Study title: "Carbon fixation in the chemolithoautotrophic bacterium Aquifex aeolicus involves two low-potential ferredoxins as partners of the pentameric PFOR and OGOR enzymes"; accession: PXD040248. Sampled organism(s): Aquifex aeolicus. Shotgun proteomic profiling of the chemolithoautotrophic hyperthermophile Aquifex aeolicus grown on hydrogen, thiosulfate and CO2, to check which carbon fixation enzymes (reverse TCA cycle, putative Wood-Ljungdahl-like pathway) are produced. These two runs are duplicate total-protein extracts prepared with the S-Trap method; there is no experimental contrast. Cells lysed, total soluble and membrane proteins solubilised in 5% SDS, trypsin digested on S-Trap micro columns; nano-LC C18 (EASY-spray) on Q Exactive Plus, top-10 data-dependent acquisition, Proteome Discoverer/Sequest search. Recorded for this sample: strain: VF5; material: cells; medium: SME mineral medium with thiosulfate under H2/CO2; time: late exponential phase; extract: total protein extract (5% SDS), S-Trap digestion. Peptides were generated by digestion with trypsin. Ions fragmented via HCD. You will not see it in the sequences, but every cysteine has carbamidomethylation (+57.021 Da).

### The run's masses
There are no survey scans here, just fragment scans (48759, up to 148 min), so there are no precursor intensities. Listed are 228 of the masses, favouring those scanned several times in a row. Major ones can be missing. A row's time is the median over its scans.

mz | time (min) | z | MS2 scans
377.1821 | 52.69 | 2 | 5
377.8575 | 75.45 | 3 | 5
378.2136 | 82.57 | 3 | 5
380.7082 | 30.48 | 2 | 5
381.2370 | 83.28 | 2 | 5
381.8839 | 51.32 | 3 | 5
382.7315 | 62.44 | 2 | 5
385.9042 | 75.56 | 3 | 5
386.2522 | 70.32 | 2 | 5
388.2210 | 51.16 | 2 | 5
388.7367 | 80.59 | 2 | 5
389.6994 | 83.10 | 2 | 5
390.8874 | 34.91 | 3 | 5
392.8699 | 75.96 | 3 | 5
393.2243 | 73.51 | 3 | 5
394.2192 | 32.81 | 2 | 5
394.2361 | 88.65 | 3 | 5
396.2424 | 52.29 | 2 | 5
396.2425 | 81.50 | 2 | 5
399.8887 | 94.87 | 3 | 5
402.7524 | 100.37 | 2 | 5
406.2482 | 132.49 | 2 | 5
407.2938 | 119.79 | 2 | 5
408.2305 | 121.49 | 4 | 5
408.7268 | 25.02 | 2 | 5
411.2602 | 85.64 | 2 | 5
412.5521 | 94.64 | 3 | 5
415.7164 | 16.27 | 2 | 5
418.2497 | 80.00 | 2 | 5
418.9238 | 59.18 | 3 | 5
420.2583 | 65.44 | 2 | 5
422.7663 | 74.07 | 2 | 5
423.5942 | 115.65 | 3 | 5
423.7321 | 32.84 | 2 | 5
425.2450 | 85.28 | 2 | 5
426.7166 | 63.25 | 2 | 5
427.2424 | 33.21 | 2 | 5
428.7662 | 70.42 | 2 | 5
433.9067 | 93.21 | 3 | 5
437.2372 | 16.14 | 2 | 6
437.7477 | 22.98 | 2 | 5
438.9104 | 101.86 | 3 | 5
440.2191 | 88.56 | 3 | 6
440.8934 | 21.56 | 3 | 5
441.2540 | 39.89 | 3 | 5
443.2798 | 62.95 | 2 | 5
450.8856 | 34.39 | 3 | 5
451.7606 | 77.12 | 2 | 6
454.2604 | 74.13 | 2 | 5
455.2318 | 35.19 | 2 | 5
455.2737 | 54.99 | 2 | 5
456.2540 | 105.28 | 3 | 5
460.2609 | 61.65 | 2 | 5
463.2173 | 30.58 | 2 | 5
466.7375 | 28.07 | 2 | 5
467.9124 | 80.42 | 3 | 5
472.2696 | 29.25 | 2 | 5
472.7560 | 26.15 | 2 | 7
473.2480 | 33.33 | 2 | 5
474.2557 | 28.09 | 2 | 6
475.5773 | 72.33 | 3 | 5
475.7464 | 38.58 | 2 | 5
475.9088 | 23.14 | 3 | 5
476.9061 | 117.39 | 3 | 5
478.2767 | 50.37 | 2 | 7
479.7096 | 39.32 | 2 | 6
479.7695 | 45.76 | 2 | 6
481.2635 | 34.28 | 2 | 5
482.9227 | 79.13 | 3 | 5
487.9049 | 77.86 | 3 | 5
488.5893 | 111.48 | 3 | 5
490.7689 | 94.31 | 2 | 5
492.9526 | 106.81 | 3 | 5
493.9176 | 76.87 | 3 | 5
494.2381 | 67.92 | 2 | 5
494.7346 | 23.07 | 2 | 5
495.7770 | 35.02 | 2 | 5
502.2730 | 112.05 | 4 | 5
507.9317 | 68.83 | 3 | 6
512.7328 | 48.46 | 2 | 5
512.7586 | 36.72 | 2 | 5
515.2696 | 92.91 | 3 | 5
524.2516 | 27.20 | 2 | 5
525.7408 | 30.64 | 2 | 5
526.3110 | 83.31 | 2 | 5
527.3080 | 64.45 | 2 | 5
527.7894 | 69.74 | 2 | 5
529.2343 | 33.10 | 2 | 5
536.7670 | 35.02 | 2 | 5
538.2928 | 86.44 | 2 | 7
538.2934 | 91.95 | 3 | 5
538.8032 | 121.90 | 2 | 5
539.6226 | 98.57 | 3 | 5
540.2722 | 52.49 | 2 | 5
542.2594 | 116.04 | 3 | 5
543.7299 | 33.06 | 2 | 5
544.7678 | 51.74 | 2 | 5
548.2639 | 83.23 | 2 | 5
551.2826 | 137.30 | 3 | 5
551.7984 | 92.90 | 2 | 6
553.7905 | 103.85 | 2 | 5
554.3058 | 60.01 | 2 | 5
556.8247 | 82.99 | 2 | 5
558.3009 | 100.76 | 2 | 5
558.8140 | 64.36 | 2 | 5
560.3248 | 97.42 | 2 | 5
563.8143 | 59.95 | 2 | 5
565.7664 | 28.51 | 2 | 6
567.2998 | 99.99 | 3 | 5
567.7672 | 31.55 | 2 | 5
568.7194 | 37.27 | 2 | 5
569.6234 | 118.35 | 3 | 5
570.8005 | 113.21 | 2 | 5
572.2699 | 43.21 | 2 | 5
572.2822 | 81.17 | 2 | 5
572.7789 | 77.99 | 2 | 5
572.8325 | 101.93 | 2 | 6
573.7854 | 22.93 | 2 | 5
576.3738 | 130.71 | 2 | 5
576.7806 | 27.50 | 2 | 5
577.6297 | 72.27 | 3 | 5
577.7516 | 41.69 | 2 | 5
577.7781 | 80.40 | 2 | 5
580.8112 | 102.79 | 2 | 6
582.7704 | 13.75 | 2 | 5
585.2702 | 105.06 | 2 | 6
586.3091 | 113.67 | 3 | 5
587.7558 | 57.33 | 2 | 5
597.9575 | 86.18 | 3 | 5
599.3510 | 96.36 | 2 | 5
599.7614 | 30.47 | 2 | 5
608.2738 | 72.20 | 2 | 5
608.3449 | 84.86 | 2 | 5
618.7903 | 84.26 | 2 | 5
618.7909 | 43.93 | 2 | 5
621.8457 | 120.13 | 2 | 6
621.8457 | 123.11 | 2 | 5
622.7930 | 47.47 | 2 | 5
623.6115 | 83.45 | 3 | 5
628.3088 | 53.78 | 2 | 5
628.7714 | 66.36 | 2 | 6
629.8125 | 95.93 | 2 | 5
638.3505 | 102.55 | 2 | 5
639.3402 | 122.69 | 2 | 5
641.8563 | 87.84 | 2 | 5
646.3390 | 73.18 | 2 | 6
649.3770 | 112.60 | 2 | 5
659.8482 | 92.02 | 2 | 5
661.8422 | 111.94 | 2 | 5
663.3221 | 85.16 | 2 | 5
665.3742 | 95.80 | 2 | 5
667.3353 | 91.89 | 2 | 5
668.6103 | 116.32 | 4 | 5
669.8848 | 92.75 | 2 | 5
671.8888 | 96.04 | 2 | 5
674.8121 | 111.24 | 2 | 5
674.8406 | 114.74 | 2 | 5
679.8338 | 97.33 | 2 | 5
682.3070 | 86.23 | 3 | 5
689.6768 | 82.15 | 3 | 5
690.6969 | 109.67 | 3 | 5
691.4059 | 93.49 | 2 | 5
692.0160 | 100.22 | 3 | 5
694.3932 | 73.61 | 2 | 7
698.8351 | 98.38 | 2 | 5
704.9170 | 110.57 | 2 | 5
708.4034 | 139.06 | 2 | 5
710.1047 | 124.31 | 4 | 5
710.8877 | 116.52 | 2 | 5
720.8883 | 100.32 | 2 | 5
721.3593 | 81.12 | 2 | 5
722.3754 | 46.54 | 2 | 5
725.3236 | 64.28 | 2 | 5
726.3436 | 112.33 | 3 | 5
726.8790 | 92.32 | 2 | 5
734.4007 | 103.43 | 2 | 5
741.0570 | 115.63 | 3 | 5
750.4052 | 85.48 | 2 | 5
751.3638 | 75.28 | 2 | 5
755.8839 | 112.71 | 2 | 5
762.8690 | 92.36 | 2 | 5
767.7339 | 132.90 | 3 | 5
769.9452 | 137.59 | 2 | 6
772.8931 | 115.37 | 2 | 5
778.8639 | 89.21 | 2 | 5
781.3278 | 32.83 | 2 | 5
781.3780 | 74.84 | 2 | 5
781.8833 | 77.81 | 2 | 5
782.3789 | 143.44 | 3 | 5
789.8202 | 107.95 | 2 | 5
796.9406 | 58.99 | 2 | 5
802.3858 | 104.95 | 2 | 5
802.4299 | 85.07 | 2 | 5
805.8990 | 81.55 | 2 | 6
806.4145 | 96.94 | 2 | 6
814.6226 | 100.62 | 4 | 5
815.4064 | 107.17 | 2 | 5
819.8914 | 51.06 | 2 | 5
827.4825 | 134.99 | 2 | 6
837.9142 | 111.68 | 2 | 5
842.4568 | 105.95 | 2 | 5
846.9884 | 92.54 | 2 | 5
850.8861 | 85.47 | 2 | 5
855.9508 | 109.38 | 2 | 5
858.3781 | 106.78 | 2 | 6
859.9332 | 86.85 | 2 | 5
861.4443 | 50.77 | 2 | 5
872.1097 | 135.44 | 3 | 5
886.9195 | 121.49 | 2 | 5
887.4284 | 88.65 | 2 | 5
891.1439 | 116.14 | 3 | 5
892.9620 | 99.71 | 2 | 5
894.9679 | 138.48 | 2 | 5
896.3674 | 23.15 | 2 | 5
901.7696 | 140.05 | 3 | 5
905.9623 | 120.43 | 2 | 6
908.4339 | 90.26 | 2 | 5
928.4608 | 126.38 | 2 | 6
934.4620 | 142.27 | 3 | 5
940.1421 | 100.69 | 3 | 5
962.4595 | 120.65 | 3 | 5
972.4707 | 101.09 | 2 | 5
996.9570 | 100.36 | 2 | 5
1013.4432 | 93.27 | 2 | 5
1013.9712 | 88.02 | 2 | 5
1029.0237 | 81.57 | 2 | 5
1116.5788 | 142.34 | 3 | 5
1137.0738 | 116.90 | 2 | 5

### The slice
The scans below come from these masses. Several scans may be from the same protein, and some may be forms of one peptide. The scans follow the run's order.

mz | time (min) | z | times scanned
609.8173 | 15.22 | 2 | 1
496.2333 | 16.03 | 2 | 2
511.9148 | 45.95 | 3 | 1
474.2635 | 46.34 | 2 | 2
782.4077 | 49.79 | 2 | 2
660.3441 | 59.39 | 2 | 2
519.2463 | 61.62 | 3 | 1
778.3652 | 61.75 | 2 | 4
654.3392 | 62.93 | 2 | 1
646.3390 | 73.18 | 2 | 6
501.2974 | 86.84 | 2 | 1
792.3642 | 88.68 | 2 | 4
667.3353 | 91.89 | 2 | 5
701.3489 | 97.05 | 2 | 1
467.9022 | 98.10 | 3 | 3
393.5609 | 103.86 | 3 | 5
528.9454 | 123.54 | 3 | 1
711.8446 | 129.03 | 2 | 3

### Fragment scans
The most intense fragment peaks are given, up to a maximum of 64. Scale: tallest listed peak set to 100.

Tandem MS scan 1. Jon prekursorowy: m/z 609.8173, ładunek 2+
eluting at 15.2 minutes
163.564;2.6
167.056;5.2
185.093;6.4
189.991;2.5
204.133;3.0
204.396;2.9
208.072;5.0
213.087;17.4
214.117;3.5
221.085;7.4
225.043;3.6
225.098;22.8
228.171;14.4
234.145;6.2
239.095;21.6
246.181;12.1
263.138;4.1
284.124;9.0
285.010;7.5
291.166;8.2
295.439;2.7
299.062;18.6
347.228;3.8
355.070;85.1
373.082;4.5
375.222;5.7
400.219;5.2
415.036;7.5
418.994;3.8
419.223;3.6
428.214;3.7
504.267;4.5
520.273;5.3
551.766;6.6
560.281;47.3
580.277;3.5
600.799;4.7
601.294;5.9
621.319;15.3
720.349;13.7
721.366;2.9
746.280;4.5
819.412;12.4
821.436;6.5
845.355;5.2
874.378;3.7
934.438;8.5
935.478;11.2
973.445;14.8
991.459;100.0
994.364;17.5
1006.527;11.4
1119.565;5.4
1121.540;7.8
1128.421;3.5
Likeliest peptide: VKGDVSEEEVK (confidence 90%)
Source protein: OsmC family peroxiredoxin (aq_1515, O67481)
Fragment assignments:
mz,ion
228.171,b2+
246.181,y2+
375.222,y3+
400.219,b4+
504.267,y4+
551.766,y10-NH3++
560.281,y10++
720.349,y6+
819.412,y7+
934.438,y8+
973.445,b9+
991.459,y9+
1119.565,y10+

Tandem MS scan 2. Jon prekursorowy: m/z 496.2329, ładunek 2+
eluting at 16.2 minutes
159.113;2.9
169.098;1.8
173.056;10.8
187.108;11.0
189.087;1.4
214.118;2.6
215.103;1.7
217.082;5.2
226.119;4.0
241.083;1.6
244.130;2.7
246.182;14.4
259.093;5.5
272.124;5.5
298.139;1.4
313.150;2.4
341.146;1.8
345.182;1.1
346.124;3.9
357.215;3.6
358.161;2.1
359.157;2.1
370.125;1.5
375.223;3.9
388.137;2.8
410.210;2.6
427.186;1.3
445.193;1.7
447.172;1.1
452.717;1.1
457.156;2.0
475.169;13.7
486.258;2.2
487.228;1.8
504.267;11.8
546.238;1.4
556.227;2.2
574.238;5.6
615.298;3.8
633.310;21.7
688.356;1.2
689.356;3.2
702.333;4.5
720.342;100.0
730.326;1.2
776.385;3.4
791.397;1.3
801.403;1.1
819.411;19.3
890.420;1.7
Against scan 1, this peptide measures about 227.17 Da lighter. Recurring here: scan 1's y2+, y3+, y4+, y6+ and y7+. Shifted by that mass: scan 1's b4+ to 173.056 (b2+ here).
Likeliest peptide: GDVSEEEVK (confidence 99%)
Source protein: OsmC family peroxiredoxin (aq_1515, O67481)
Fragment assignments:
mz,ion
159.113,int VS-CO
169.098,int VS-H2O
173.056,b2+
187.108,int VS
189.087,int SE-CO
215.103,int DV
217.082,int SE
241.083,int EE-H2O
244.130,a3+
246.182,y2+
259.093,int EE
272.124,b3+
341.146,b4-H2O+
346.124,int SEE
357.215,y3-H2O+
358.161,int EEV
359.157,b4+
370.125,int EEE-H2O
375.223,y3+
388.137,int EEE
410.210,y7++
445.193,int VSEE
475.169,int SEEE
486.258,y4-H2O+
487.228,precursor-H2O++
504.267,y4+
615.298,y5-H2O+
633.310,y5+
702.333,y6-H2O+
720.342,y6+
801.403,y7-H2O+
819.411,y7+

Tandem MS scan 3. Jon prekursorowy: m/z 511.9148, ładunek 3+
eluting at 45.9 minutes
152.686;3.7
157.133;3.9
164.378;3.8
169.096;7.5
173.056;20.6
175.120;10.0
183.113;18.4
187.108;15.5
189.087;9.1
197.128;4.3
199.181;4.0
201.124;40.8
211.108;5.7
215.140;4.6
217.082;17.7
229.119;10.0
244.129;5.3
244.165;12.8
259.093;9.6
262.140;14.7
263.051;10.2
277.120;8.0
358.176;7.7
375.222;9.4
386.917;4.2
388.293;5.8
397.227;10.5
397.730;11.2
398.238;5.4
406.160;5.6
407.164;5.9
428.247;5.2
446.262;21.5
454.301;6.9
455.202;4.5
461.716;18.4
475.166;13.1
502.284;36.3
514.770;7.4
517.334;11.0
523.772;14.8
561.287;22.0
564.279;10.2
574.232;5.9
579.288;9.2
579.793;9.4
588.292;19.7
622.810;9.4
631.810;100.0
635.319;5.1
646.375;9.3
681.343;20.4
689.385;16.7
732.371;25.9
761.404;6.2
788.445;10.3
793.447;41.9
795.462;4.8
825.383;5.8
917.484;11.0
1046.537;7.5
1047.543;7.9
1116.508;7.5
Against scan 2, this peptide measures about 542.27 Da heavier. Shared peaks include that scan's b2+. Shifted by that mass, divided by the ion's charge: that scan's y2+ to 788.445 (y7+ here), y4+ to 1046.537 (y9+ here), y7++ to 681.343 (y12++ here).
Likeliest peptide: GDVSEEEVKN(deam)ALDK (confidence 99%)
Source protein: OsmC family peroxiredoxin (aq_1515, O67481)
Fragment assignments:
mz,ion
169.096,int VS-H2O
173.056,b2+
187.108,int VS
189.087,int SE-CO
201.124,int EV-CO
211.108,int EV-H2O
217.082,int SE
229.119,int EV
244.129,a3+
259.093,int EE
262.140,y2+
375.222,y3+
428.247,y4-H2O+
446.262,y4+
475.166,int SEEE
514.770,y9-H2O++
523.772,y9++
561.287,y5+
579.288,y10-H2O++
579.793,y10-H2O++ iso1
588.292,y10++
631.810,y11++
681.343,y12++
689.385,y6+
788.445,y7+
1046.537,y9+
1047.543,y9+ iso1

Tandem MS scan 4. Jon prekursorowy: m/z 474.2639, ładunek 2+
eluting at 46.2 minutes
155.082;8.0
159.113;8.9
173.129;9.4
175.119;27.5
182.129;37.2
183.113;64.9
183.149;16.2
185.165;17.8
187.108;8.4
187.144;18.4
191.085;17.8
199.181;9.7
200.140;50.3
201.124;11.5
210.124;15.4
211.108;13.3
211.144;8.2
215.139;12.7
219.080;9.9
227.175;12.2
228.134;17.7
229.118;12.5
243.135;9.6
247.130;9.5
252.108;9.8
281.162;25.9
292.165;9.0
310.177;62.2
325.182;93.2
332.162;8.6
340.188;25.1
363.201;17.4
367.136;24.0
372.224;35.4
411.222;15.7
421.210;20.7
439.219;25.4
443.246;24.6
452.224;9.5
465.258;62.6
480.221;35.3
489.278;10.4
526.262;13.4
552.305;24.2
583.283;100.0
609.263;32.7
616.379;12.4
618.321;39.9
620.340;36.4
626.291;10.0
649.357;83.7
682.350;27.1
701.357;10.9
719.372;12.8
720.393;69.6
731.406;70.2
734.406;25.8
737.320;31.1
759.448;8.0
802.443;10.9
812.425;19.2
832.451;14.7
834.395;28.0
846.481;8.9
Likeliest peptide: QVAPIEYK (confidence 99%)
Source protein: OsmC family peroxiredoxin (aq_1515, O67481)
Fragment assignments:
mz,ion
200.140,a2+
210.124,b2-H2O+
211.108,b2-NH3+
228.134,b2+
281.162,b3-H2O+
292.165,y2-H2O+
310.177,y2+
325.182,y5++
340.188,int PIE
411.222,int APIE
421.210,y3-H2O+
439.219,y3+
465.258,precursor-H2O++
552.305,y4+
620.340,b6-H2O+
649.357,y5+
720.393,y6+
802.443,y7-NH3+

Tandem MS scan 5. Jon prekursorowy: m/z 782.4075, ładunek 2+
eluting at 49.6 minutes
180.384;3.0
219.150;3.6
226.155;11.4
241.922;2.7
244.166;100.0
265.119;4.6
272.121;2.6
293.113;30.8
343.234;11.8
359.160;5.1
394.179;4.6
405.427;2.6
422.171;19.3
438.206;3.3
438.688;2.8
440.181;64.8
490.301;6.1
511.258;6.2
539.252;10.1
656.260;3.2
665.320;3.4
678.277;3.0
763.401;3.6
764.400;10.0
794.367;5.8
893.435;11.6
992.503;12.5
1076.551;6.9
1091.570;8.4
Likeliest peptide: DKDIVVVESSTSQR selected as M+1 (confidence 90%)
Source protein: Probable DNA double-strand break repair Rad50 ATPase (rad50, O67124)
Fragment assignments:
mz,ion
359.160,b3+
665.320,y6+
794.367,y7+
893.435,y8+
992.503,y9+
1091.570,y10+

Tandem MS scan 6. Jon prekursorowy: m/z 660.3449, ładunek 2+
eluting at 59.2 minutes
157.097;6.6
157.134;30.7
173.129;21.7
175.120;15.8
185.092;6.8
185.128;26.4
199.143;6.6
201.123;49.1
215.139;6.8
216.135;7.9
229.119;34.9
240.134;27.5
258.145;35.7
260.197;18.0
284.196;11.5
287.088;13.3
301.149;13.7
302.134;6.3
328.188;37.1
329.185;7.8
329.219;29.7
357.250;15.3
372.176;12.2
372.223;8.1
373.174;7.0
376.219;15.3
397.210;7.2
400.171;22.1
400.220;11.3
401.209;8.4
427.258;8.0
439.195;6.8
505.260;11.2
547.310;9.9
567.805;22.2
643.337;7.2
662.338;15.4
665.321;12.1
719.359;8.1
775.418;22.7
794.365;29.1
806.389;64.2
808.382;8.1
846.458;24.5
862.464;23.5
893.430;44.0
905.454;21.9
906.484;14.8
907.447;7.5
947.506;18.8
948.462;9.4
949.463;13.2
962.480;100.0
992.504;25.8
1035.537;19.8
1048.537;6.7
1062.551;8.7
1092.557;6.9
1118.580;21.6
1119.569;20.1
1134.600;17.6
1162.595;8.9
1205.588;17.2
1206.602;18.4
Likeliest peptide: DIVVVESSTSQR (confidence 99%)
Source protein: Probable DNA double-strand break repair Rad50 ATPase (rad50, O67124)
Fragment assignments:
mz,ion
175.120,y1+
201.123,a2+
229.119,b2+
328.188,b3+
427.258,b4+
665.321,y6+
794.365,y7+
893.430,y8+
992.504,y9+

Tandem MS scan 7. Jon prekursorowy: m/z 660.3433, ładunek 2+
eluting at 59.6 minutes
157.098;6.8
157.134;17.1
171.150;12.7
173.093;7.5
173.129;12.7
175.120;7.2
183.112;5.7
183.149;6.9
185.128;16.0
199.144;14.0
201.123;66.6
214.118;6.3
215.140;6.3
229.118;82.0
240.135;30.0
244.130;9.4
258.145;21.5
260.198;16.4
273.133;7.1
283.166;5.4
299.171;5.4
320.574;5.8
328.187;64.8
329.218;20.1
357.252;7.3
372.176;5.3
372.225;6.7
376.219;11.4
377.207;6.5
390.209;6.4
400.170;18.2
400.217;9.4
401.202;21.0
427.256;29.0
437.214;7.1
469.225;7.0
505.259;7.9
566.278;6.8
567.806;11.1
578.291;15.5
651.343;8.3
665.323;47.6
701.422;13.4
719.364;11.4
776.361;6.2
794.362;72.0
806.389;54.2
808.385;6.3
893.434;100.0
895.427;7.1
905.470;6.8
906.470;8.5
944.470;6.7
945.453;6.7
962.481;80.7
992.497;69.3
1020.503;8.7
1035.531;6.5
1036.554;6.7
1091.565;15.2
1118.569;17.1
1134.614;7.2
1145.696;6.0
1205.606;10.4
Same precursor as scan 6 and at about the same time. The peaks in common include scan 6's b2+, b3+, b4+, y1+, y6+, y7+, y8+ and y9+.
Likeliest peptide: DIVVVESSTSQR (confidence 99%)
Source protein: Probable DNA double-strand break repair Rad50 ATPase (rad50, O67124)
Fragment assignments:
mz,ion
171.150,int VV-CO
175.120,y1+
199.144,int VV
201.123,a2+
229.118,b2+
328.187,b3+
390.209,y3+
427.256,b4+
578.291,y5+
651.343,precursor-H2O++
665.323,y6+
776.361,y7-H2O+
794.362,y7+
893.434,y8+
992.497,y9+
1091.565,y10+

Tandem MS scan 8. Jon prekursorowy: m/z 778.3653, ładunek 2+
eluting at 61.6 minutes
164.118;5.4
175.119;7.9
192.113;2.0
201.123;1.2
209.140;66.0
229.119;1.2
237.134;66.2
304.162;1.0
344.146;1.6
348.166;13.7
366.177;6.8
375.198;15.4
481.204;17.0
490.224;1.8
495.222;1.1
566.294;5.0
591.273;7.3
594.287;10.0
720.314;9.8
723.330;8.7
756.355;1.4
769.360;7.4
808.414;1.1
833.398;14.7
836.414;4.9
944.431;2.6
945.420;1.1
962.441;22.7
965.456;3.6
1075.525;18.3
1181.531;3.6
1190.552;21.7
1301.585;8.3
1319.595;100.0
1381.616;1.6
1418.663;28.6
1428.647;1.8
Likeliest peptide: HVEDIEIETDAER (confidence 99%)
Source protein: OsmC family peroxiredoxin (aq_1515, O67481)
Fragment assignments:
mz,ion
175.119,y1+
201.123,int VE-CO
209.140,a2+
229.119,int VE
237.134,b2+
304.162,y2+
344.146,int VED
348.166,b3-H2O+
366.177,b3+
375.198,y3+
481.204,b4+
490.224,y4+
566.294,a5+
591.273,y5+
594.287,b5+
720.314,y6+
723.330,b6+
769.360,precursor-H2O++
808.414,a7+
833.398,y7+
836.414,b7+
944.431,y8-H2O+
945.420,y8-NH3+
962.441,y8+
965.456,b8+
1075.525,y9+
1181.531,b10+
1190.552,y10+
1301.585,y11-H2O+
1319.595,y11+
1381.616,b12+
1418.663,y12+

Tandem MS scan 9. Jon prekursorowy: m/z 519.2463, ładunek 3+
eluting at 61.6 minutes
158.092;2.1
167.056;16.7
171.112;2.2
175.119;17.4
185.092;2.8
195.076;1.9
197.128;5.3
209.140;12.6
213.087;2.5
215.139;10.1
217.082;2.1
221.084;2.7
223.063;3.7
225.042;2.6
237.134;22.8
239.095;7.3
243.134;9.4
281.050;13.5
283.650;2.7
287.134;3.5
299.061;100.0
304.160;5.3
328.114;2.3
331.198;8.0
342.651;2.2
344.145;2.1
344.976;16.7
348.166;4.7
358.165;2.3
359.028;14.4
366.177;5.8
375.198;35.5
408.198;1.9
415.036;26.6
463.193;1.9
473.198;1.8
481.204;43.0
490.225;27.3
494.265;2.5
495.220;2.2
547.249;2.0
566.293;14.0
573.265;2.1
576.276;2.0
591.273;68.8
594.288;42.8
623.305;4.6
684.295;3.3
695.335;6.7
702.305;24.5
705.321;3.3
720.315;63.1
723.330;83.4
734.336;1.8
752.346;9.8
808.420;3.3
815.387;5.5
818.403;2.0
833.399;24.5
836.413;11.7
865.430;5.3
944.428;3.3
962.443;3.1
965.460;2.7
The same neutral mass as scan 8, at another charge and at about the same time. The peaks in common include that scan's y1+, y2+, y3+, y4+, y5+, y6+, y7+ and y8+.
Likeliest peptide: HVEDIEIETDAER (confidence 99%)
Source protein: OsmC family peroxiredoxin (aq_1515, O67481)
Fragment assignments:
mz,ion
158.092,y1-NH3+
175.119,y1+
209.140,a2+
215.139,int IE-CO
217.082,int TD
237.134,b2+
243.134,int IE
287.134,y2-NH3+
304.160,y2+
344.145,int VED
348.166,b3-H2O+
366.177,b3+
375.198,y3+
408.198,y7-H2O++
463.193,b4-H2O+
473.198,y4-NH3+
481.204,b4+
490.225,y4+
566.293,a5+
573.265,y5-H2O+
576.276,b5-H2O+
591.273,y5+
594.288,b5+
695.335,a6+
702.305,y6-H2O+
705.321,b6-H2O+
720.315,y6+
723.330,b6+
808.420,a7+
815.387,y7-H2O+
818.403,b7-H2O+
833.399,y7+
836.413,b7+
944.428,y8-H2O+
962.443,y8+
965.460,b8+

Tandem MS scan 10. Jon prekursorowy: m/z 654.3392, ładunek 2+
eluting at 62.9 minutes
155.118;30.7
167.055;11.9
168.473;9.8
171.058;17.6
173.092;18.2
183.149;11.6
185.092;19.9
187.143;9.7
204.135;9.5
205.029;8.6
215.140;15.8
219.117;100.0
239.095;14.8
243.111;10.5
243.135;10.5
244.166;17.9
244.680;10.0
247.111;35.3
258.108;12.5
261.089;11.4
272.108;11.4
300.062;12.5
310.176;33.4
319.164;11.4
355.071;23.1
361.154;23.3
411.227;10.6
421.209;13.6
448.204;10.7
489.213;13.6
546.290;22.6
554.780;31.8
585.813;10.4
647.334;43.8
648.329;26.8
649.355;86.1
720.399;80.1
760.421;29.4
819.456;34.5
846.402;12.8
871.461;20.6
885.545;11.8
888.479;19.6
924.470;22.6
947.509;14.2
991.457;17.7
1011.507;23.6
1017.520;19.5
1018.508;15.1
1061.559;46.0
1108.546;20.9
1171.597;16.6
Compared with scan 4, the neutral mass is about 360.15 Da heavier. Shared peaks include scan 4's y2+, y5+ and y6+.
Likeliest peptide: M(ox)VNQVAPIEYK (confidence 99%)
Source protein: OsmC family peroxiredoxin (aq_1515, O67481)
Fragment assignments:
mz,ion
215.140,int IE-CO
219.117,a2+
243.111,int NQ
243.135,int IE
247.111,b2+
310.176,y2+
361.154,b3+
421.209,y3-H2O+
489.213,b4+
649.355,y5+
720.399,y6+
819.456,y7+
1061.559,y9+

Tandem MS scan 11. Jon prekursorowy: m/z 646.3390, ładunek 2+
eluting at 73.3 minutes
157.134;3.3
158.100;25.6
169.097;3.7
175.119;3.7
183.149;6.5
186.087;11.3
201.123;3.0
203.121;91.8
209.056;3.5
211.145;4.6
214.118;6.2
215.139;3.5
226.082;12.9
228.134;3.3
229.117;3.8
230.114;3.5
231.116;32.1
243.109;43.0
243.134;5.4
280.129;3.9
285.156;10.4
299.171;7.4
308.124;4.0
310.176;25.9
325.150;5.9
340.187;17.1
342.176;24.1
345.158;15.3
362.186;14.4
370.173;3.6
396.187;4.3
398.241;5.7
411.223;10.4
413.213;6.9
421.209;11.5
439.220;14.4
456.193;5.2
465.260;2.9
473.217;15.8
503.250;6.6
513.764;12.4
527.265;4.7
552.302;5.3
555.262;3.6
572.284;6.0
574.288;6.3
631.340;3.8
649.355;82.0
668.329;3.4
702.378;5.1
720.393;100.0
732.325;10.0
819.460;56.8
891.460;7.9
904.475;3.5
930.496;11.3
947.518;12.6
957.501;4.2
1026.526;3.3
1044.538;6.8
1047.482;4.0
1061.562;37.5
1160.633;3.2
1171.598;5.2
Against scan 10, the neutral mass is about 16.00 Da lighter. The peaks in common include scan 10's y2+, y5+, y6+, y7+ and y9+. Shifted by that mass: scan 10's b2+ to 231.116, b3+ to 345.158, b4+ to 473.217.
Likeliest peptide: MVNQVAPIEYK (confidence 99%)
Source protein: OsmC family peroxiredoxin (aq_1515, O67481)
Fragment assignments:
mz,ion
169.097,int AP
183.149,int PI-CO
203.121,a2+
211.145,int PI
214.118,int VN
215.139,int IE-CO
228.134,int QV
231.116,b2+
243.109,int NQ
243.134,int IE
299.171,int QVA
310.176,y2+
340.187,int PIE
342.176,int VNQ
345.158,b3+
411.223,int APIE
413.213,int NQVA
421.209,y3-H2O+
439.220,y3+
456.193,b4-NH3+
465.260,y8-H2O++
473.217,b4+
503.250,int PIEY
552.302,y4+
555.262,b5-NH3+
572.284,b5+
631.340,y5-H2O+
649.355,y5+
702.378,y6-H2O+
720.393,y6+
819.460,y7+
930.496,y8-NH3+
947.518,y8+
1044.538,y9-NH3+
1061.562,y9+
1160.633,y10+

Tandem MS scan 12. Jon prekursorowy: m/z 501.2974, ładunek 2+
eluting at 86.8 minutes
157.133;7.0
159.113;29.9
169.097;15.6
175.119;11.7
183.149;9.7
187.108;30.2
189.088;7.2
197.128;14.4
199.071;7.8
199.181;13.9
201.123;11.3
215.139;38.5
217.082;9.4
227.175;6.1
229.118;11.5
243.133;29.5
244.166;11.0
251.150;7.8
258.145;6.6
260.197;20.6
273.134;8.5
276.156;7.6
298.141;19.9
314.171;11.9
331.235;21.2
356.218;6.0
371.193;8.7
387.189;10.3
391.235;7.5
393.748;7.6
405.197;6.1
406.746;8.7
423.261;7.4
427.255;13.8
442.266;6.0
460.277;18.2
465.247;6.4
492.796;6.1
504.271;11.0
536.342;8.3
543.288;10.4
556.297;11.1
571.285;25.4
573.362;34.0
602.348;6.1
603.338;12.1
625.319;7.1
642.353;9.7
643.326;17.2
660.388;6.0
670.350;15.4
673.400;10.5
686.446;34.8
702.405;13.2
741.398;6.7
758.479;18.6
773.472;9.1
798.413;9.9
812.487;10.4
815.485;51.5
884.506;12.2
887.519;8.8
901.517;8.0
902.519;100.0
Likeliest peptide: VSEILEAIK (confidence 99%)
Source protein: Probable DNA double-strand break repair Rad50 ATPase (rad50, O67124)
Fragment assignments:
mz,ion
159.113,a2+
169.097,b2-H2O+
187.108,b2+
189.088,int SE-CO
199.071,int SE-H2O
199.181,int IL-CO
215.139,int EI-CO
217.082,int SE
227.175,int IL
243.133,int EI
260.197,y2+
298.141,b3-H2O+
314.171,int LEA
331.235,y3+
356.218,int EIL
427.255,int ILEA
442.266,y4-H2O+
460.277,y4+
573.362,y5+
686.446,y6+
815.485,y7+
884.506,y8-H2O+
902.519,y8+
Probable co-eluting peptide: VDLHLYLK [z=2] - y3+ 423.261, b4+ 465.247, y4+ 536.342, y5+ 673.400, b6+ 741.398, y7+ 901.517

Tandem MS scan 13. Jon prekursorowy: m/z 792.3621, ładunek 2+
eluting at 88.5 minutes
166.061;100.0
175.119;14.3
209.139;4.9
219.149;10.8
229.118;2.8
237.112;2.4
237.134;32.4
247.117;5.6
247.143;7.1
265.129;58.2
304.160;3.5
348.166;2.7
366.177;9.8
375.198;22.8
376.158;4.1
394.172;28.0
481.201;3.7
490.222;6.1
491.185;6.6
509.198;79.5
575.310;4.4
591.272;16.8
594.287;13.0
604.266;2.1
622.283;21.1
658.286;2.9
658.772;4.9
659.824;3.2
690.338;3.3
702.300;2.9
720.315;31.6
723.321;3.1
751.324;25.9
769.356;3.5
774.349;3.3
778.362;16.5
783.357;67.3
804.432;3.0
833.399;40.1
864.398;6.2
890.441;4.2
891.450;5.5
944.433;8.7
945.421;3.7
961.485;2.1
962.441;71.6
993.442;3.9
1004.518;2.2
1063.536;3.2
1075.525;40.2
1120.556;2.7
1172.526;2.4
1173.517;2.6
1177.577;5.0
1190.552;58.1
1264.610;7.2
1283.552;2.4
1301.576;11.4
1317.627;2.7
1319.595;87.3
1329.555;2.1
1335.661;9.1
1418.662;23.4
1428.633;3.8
Against scan 9, the neutral mass is about 27.99 Da heavier. The peaks in common include that scan's y1+, y2+, y3+, y4+, y5+, y6+, y7+ and y8+. Shifted by that mass: that scan's b2+ to 265.129, b3+ to 394.172, b4+ to 509.198, b5+ to 622.283, b6+ to 751.324.
Likeliest peptide: (fo)-HVEDIEIETDAER (confidence 90%)
Source protein: OsmC family peroxiredoxin (aq_1515, O67481)
Fragment assignments:
mz,ion
166.061,b1+
175.119,y1+
229.118,int VE
237.134,a2+
247.117,b2-H2O+
265.129,b2+
304.160,y2+
366.177,a3+
375.198,y3+
376.158,b3-H2O+
394.172,b3+
481.201,a4+
490.222,y4+
491.185,b4-H2O+
509.198,b4+
591.272,y5+
594.287,a5+
604.266,b5-H2O+
622.283,b5+
702.300,y6-H2O+
720.315,y6+
751.324,b6+
783.357,precursor-H2O++
833.399,y7+
944.433,y8-H2O+
945.421,y8-NH3+
962.441,y8+
993.442,b8+
1075.525,y9+
1173.517,y10-NH3+
1190.552,y10+
1301.576,y11-H2O+
1319.595,y11+
1418.662,y12+

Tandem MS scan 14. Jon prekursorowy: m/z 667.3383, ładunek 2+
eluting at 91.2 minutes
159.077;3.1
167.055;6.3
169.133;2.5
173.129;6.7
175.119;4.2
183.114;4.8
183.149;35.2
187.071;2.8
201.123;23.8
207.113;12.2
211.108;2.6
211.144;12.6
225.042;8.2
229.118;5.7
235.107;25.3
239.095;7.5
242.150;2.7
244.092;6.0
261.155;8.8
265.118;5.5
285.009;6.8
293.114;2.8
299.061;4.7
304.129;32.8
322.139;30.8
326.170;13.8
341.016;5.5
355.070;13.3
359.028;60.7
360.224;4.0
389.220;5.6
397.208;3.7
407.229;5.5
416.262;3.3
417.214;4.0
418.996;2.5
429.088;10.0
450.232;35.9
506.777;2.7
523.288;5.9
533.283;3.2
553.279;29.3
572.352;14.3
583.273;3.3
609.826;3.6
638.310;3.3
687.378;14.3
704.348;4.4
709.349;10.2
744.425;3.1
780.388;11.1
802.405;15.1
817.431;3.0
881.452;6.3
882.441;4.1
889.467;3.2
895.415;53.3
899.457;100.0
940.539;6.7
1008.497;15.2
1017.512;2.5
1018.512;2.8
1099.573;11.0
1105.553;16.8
Likeliest peptide: EVPIDAADYVGGK (confidence 99%)
Source protein: OsmC family peroxiredoxin (aq_1515, O67481)
Fragment assignments:
mz,ion
201.123,a2+
211.108,b2-H2O+
229.118,b2+
261.155,y3+
326.170,b3+
360.224,y4+
397.208,int PIDA
523.288,y5+
553.279,y11++
583.273,int PIDAAD
638.310,y6+
709.349,y7+
780.388,y8+
895.415,y9+
1008.497,y10+
1105.553,y11+

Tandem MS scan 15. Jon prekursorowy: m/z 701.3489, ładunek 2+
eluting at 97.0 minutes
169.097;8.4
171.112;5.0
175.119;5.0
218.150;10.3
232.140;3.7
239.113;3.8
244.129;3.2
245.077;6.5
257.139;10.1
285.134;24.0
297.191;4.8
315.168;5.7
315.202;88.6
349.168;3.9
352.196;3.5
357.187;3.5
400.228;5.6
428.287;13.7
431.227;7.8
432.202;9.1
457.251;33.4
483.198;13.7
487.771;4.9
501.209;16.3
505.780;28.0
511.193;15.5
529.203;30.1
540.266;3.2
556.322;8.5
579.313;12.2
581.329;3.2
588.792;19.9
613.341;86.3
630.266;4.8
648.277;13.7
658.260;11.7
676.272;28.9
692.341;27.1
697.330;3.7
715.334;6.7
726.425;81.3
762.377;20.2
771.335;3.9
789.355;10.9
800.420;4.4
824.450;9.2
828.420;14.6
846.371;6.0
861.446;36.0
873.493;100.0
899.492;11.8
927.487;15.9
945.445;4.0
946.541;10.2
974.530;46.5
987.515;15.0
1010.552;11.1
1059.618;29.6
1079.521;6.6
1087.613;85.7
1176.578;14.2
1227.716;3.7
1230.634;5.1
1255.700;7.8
Likeliest peptide: EDFHFIGVGPAGR (confidence 99%)
Source protein: OsmC family peroxiredoxin (aq_1515, O67481)
Fragment assignments:
mz,ion
169.097,int PA
171.112,int IG
175.119,y1+
232.140,y2+
245.077,b2+
257.139,int FH-CO
285.134,int FH
400.228,y4+
432.202,int FHF
457.251,y5+
501.209,a4+
505.780,y10++
511.193,b4-H2O+
529.203,b4+
556.322,y6+
579.313,y11++
613.341,y7+
648.277,a5+
658.260,b5-H2O+
676.272,b5+
692.341,precursor-H2O++
726.425,y8+
789.355,b6+
846.371,b7+
873.493,y9+
945.445,b8+
1010.552,y10+
Probable co-eluting peptide: RAEIYEVILPAK [z=2] - y2+ 218.150, y3+ 315.202, b3+ 357.187, y4+ 428.287, b6+ 762.377, b7+ 861.446, b8+ 974.530, b9+ 1087.613, b11+ 1255.700

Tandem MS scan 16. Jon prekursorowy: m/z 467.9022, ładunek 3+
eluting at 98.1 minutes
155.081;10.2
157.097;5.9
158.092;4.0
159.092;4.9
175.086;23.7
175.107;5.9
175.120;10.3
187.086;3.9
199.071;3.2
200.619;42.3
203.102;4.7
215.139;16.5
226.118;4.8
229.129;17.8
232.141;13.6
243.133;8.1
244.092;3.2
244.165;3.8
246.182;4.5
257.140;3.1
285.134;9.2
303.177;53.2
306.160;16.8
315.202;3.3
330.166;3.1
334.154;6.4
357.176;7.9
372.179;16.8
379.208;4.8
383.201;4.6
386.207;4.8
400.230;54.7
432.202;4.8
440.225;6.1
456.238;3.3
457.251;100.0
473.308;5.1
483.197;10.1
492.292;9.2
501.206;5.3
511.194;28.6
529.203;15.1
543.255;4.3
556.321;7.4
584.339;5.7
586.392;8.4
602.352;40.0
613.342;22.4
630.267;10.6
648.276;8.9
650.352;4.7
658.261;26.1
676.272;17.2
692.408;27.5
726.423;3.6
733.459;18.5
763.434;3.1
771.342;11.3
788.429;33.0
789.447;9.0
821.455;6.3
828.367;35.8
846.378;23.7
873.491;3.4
The same neutral mass as scan 15, in a different charge state. Shared peaks include that scan's y1+, y2+, y4+, y5+, y6+, y7+, y8+ and y9+.
Likeliest peptide: EDFHFIGVGPAGR (confidence 99%)
Source protein: OsmC family peroxiredoxin (aq_1515, O67481)
Fragment assignments:
mz,ion
155.081,int GP
157.097,int GV
158.092,y1-NH3+
175.120,y1+
200.619,y4++
226.118,int GPA
229.129,y5++
232.141,y2+
257.140,int FH-CO
285.134,int FH
303.177,y3+
383.201,y4-NH3+
400.230,y4+
432.202,int FHF
440.225,y5-NH3+
457.251,y5+
501.206,a4+
511.194,b4-H2O+
529.203,b4+
556.321,y6+
613.342,y7+
648.276,a5+
658.261,b5-H2O+
676.272,b5+
726.423,y8+
771.342,b6-H2O+
828.367,b7-H2O+
846.378,b7+
873.491,y9+

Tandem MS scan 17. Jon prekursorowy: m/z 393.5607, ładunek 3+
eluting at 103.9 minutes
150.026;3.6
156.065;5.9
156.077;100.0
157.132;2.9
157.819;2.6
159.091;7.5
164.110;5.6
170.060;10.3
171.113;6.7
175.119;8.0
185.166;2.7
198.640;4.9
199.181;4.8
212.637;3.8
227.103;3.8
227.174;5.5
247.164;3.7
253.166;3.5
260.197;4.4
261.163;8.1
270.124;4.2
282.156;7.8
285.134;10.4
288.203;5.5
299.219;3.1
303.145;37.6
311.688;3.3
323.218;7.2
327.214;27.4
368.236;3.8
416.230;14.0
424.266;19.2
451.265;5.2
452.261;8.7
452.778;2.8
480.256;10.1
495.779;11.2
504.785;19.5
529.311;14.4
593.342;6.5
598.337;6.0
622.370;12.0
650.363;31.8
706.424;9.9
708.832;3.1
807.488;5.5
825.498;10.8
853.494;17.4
Likeliest peptide: GIRPPELLFH (confidence 99%)
Source protein: OsmC family peroxiredoxin (aq_1515, O67481)
Fragment assignments:
mz,ion
156.077,y1+
164.110,b3++
171.113,b2+
199.181,int LL-CO
212.637,b4++
227.103,int PE
227.174,int LL
261.163,b5++
285.134,y2-H2O+
299.219,a3+
303.145,y2+
327.214,b3+
416.230,y3+
424.266,b4+
480.256,int RPPE
495.779,y8-H2O++
504.785,y8++
529.311,y4+
622.370,a6+
650.363,b6+

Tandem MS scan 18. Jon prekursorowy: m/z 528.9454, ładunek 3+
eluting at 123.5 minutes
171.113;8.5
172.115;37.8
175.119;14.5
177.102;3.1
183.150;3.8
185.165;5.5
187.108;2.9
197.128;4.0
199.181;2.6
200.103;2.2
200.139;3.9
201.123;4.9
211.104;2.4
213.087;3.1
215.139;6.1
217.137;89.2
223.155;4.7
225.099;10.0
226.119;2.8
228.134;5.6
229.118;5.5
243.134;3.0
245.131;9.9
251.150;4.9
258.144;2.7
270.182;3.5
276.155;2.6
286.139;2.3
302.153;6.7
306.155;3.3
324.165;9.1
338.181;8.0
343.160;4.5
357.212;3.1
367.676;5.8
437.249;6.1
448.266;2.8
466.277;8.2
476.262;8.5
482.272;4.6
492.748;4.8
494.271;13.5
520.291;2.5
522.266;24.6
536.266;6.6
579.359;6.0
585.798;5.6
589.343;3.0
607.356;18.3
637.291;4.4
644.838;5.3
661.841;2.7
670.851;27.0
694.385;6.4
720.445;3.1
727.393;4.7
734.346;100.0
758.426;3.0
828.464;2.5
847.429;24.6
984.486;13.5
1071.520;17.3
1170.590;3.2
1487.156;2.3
Likeliest peptide: MIGIVSHIPDFAER (confidence 99%)
Source protein: Probable DNA double-strand break repair Rad50 ATPase (rad50, O67124)
Fragment assignments:
mz,ion
171.113,int IG
175.119,y1+
187.108,int VS
213.087,int PD
217.137,a2+
223.155,int HI-CO
225.099,int SH
245.131,b2+
251.150,int HI
270.182,int GIV
302.153,b3+
306.155,int VSH-H2O
324.165,int VSH
338.181,int SHI
357.212,int GIVS
367.676,y6++
437.249,int IVSH
492.748,y8++
522.266,y4+
536.266,y9++
585.798,y10++
637.291,y5+
661.841,y12-H2O++
670.851,y12++
727.393,y13++
734.346,y6+
847.429,y7+
984.486,y8+
1071.520,y9+
1170.590,y10+

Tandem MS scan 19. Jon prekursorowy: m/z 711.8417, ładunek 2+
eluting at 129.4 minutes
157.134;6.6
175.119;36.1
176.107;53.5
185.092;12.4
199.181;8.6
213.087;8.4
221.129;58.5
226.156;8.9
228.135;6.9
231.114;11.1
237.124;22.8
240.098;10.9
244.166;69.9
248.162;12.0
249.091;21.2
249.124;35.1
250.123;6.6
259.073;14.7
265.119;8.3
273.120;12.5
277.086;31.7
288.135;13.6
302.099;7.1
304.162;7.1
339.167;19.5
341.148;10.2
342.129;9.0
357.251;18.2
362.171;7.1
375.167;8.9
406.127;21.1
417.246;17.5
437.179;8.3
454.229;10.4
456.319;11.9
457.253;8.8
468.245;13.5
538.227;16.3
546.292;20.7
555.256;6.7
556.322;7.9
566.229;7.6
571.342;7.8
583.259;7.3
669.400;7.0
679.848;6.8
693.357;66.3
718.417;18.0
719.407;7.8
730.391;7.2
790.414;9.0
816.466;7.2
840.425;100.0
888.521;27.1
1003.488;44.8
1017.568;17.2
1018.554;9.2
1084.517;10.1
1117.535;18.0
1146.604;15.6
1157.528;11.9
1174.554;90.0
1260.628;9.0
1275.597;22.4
Likeliest peptide: FTGNYFFELER (confidence 90%)
Source protein: Probable DNA double-strand break repair Rad50 ATPase (rad50, O67124)
Fragment assignments:
mz,ion
175.119,y1+
221.129,a2+
231.114,b2-H2O+
249.124,b2+
273.120,int TGN
288.135,b3-H2O+
304.162,y2+
417.246,y3+
546.292,y4+
566.229,b5-NH3+
693.357,y5+
840.425,y6+
1003.488,y7+
1117.535,y8+
1157.528,y9-NH3+
1174.554,y9+
1275.597,y10+

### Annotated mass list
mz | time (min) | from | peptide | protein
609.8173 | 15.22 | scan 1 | VKGDVSEEEVK | OsmC family peroxiredoxin (O67481)
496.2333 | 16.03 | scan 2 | GDVSEEEVK | OsmC family peroxiredoxin (O67481)
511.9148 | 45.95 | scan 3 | GDVSEEEVKN(deam)ALDK | OsmC family peroxiredoxin (O67481)
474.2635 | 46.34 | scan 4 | QVAPIEYK | OsmC family peroxiredoxin (O67481)
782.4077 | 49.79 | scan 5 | DKDIVVVESSTSQR selected as M+1 | rad50
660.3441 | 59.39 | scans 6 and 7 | DIVVVESSTSQR | rad50
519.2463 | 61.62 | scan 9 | HVEDIEIETDAER | OsmC family peroxiredoxin (O67481)
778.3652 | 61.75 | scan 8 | HVEDIEIETDAER | OsmC family peroxiredoxin (O67481)
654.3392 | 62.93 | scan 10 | M(ox)VNQVAPIEYK | OsmC family peroxiredoxin (O67481)
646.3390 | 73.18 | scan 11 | MVNQVAPIEYK | OsmC family peroxiredoxin (O67481)
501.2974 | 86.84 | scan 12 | VSEILEAIK | rad50
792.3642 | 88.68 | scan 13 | (fo)-HVEDIEIETDAER | OsmC family peroxiredoxin (O67481)
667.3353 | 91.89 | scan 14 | EVPIDAADYVGGK | OsmC family peroxiredoxin (O67481)
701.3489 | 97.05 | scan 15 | EDFHFIGVGPAGR | OsmC family peroxiredoxin (O67481)
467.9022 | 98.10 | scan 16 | EDFHFIGVGPAGR | OsmC family peroxiredoxin (O67481)
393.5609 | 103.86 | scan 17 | GIRPPELLFH | OsmC family peroxiredoxin (O67481)
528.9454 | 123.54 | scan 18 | MIGIVSHIPDFAER | rad50
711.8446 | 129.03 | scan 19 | FTGNYFFELER | rad50

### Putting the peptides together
- Scans 1, 2, 3, 4, 8, 9, 10, 11, 13, 14, 15, 16 and 17: 9 peptides of OsmC family peroxiredoxin (aq_1515, O67481). These scans cover residues 9-34, 37-46, 66-78, 96-111 and 124-134 of its 138 residues.
- Scans 5, 6, 7, 12, 18 and 19: 5 peptides of Probable DNA double-strand break repair Rad50 ATPase (rad50, O67124). These scans cover residues 850-860, 866-879, 931-939 and 945-958 of its 978 residues.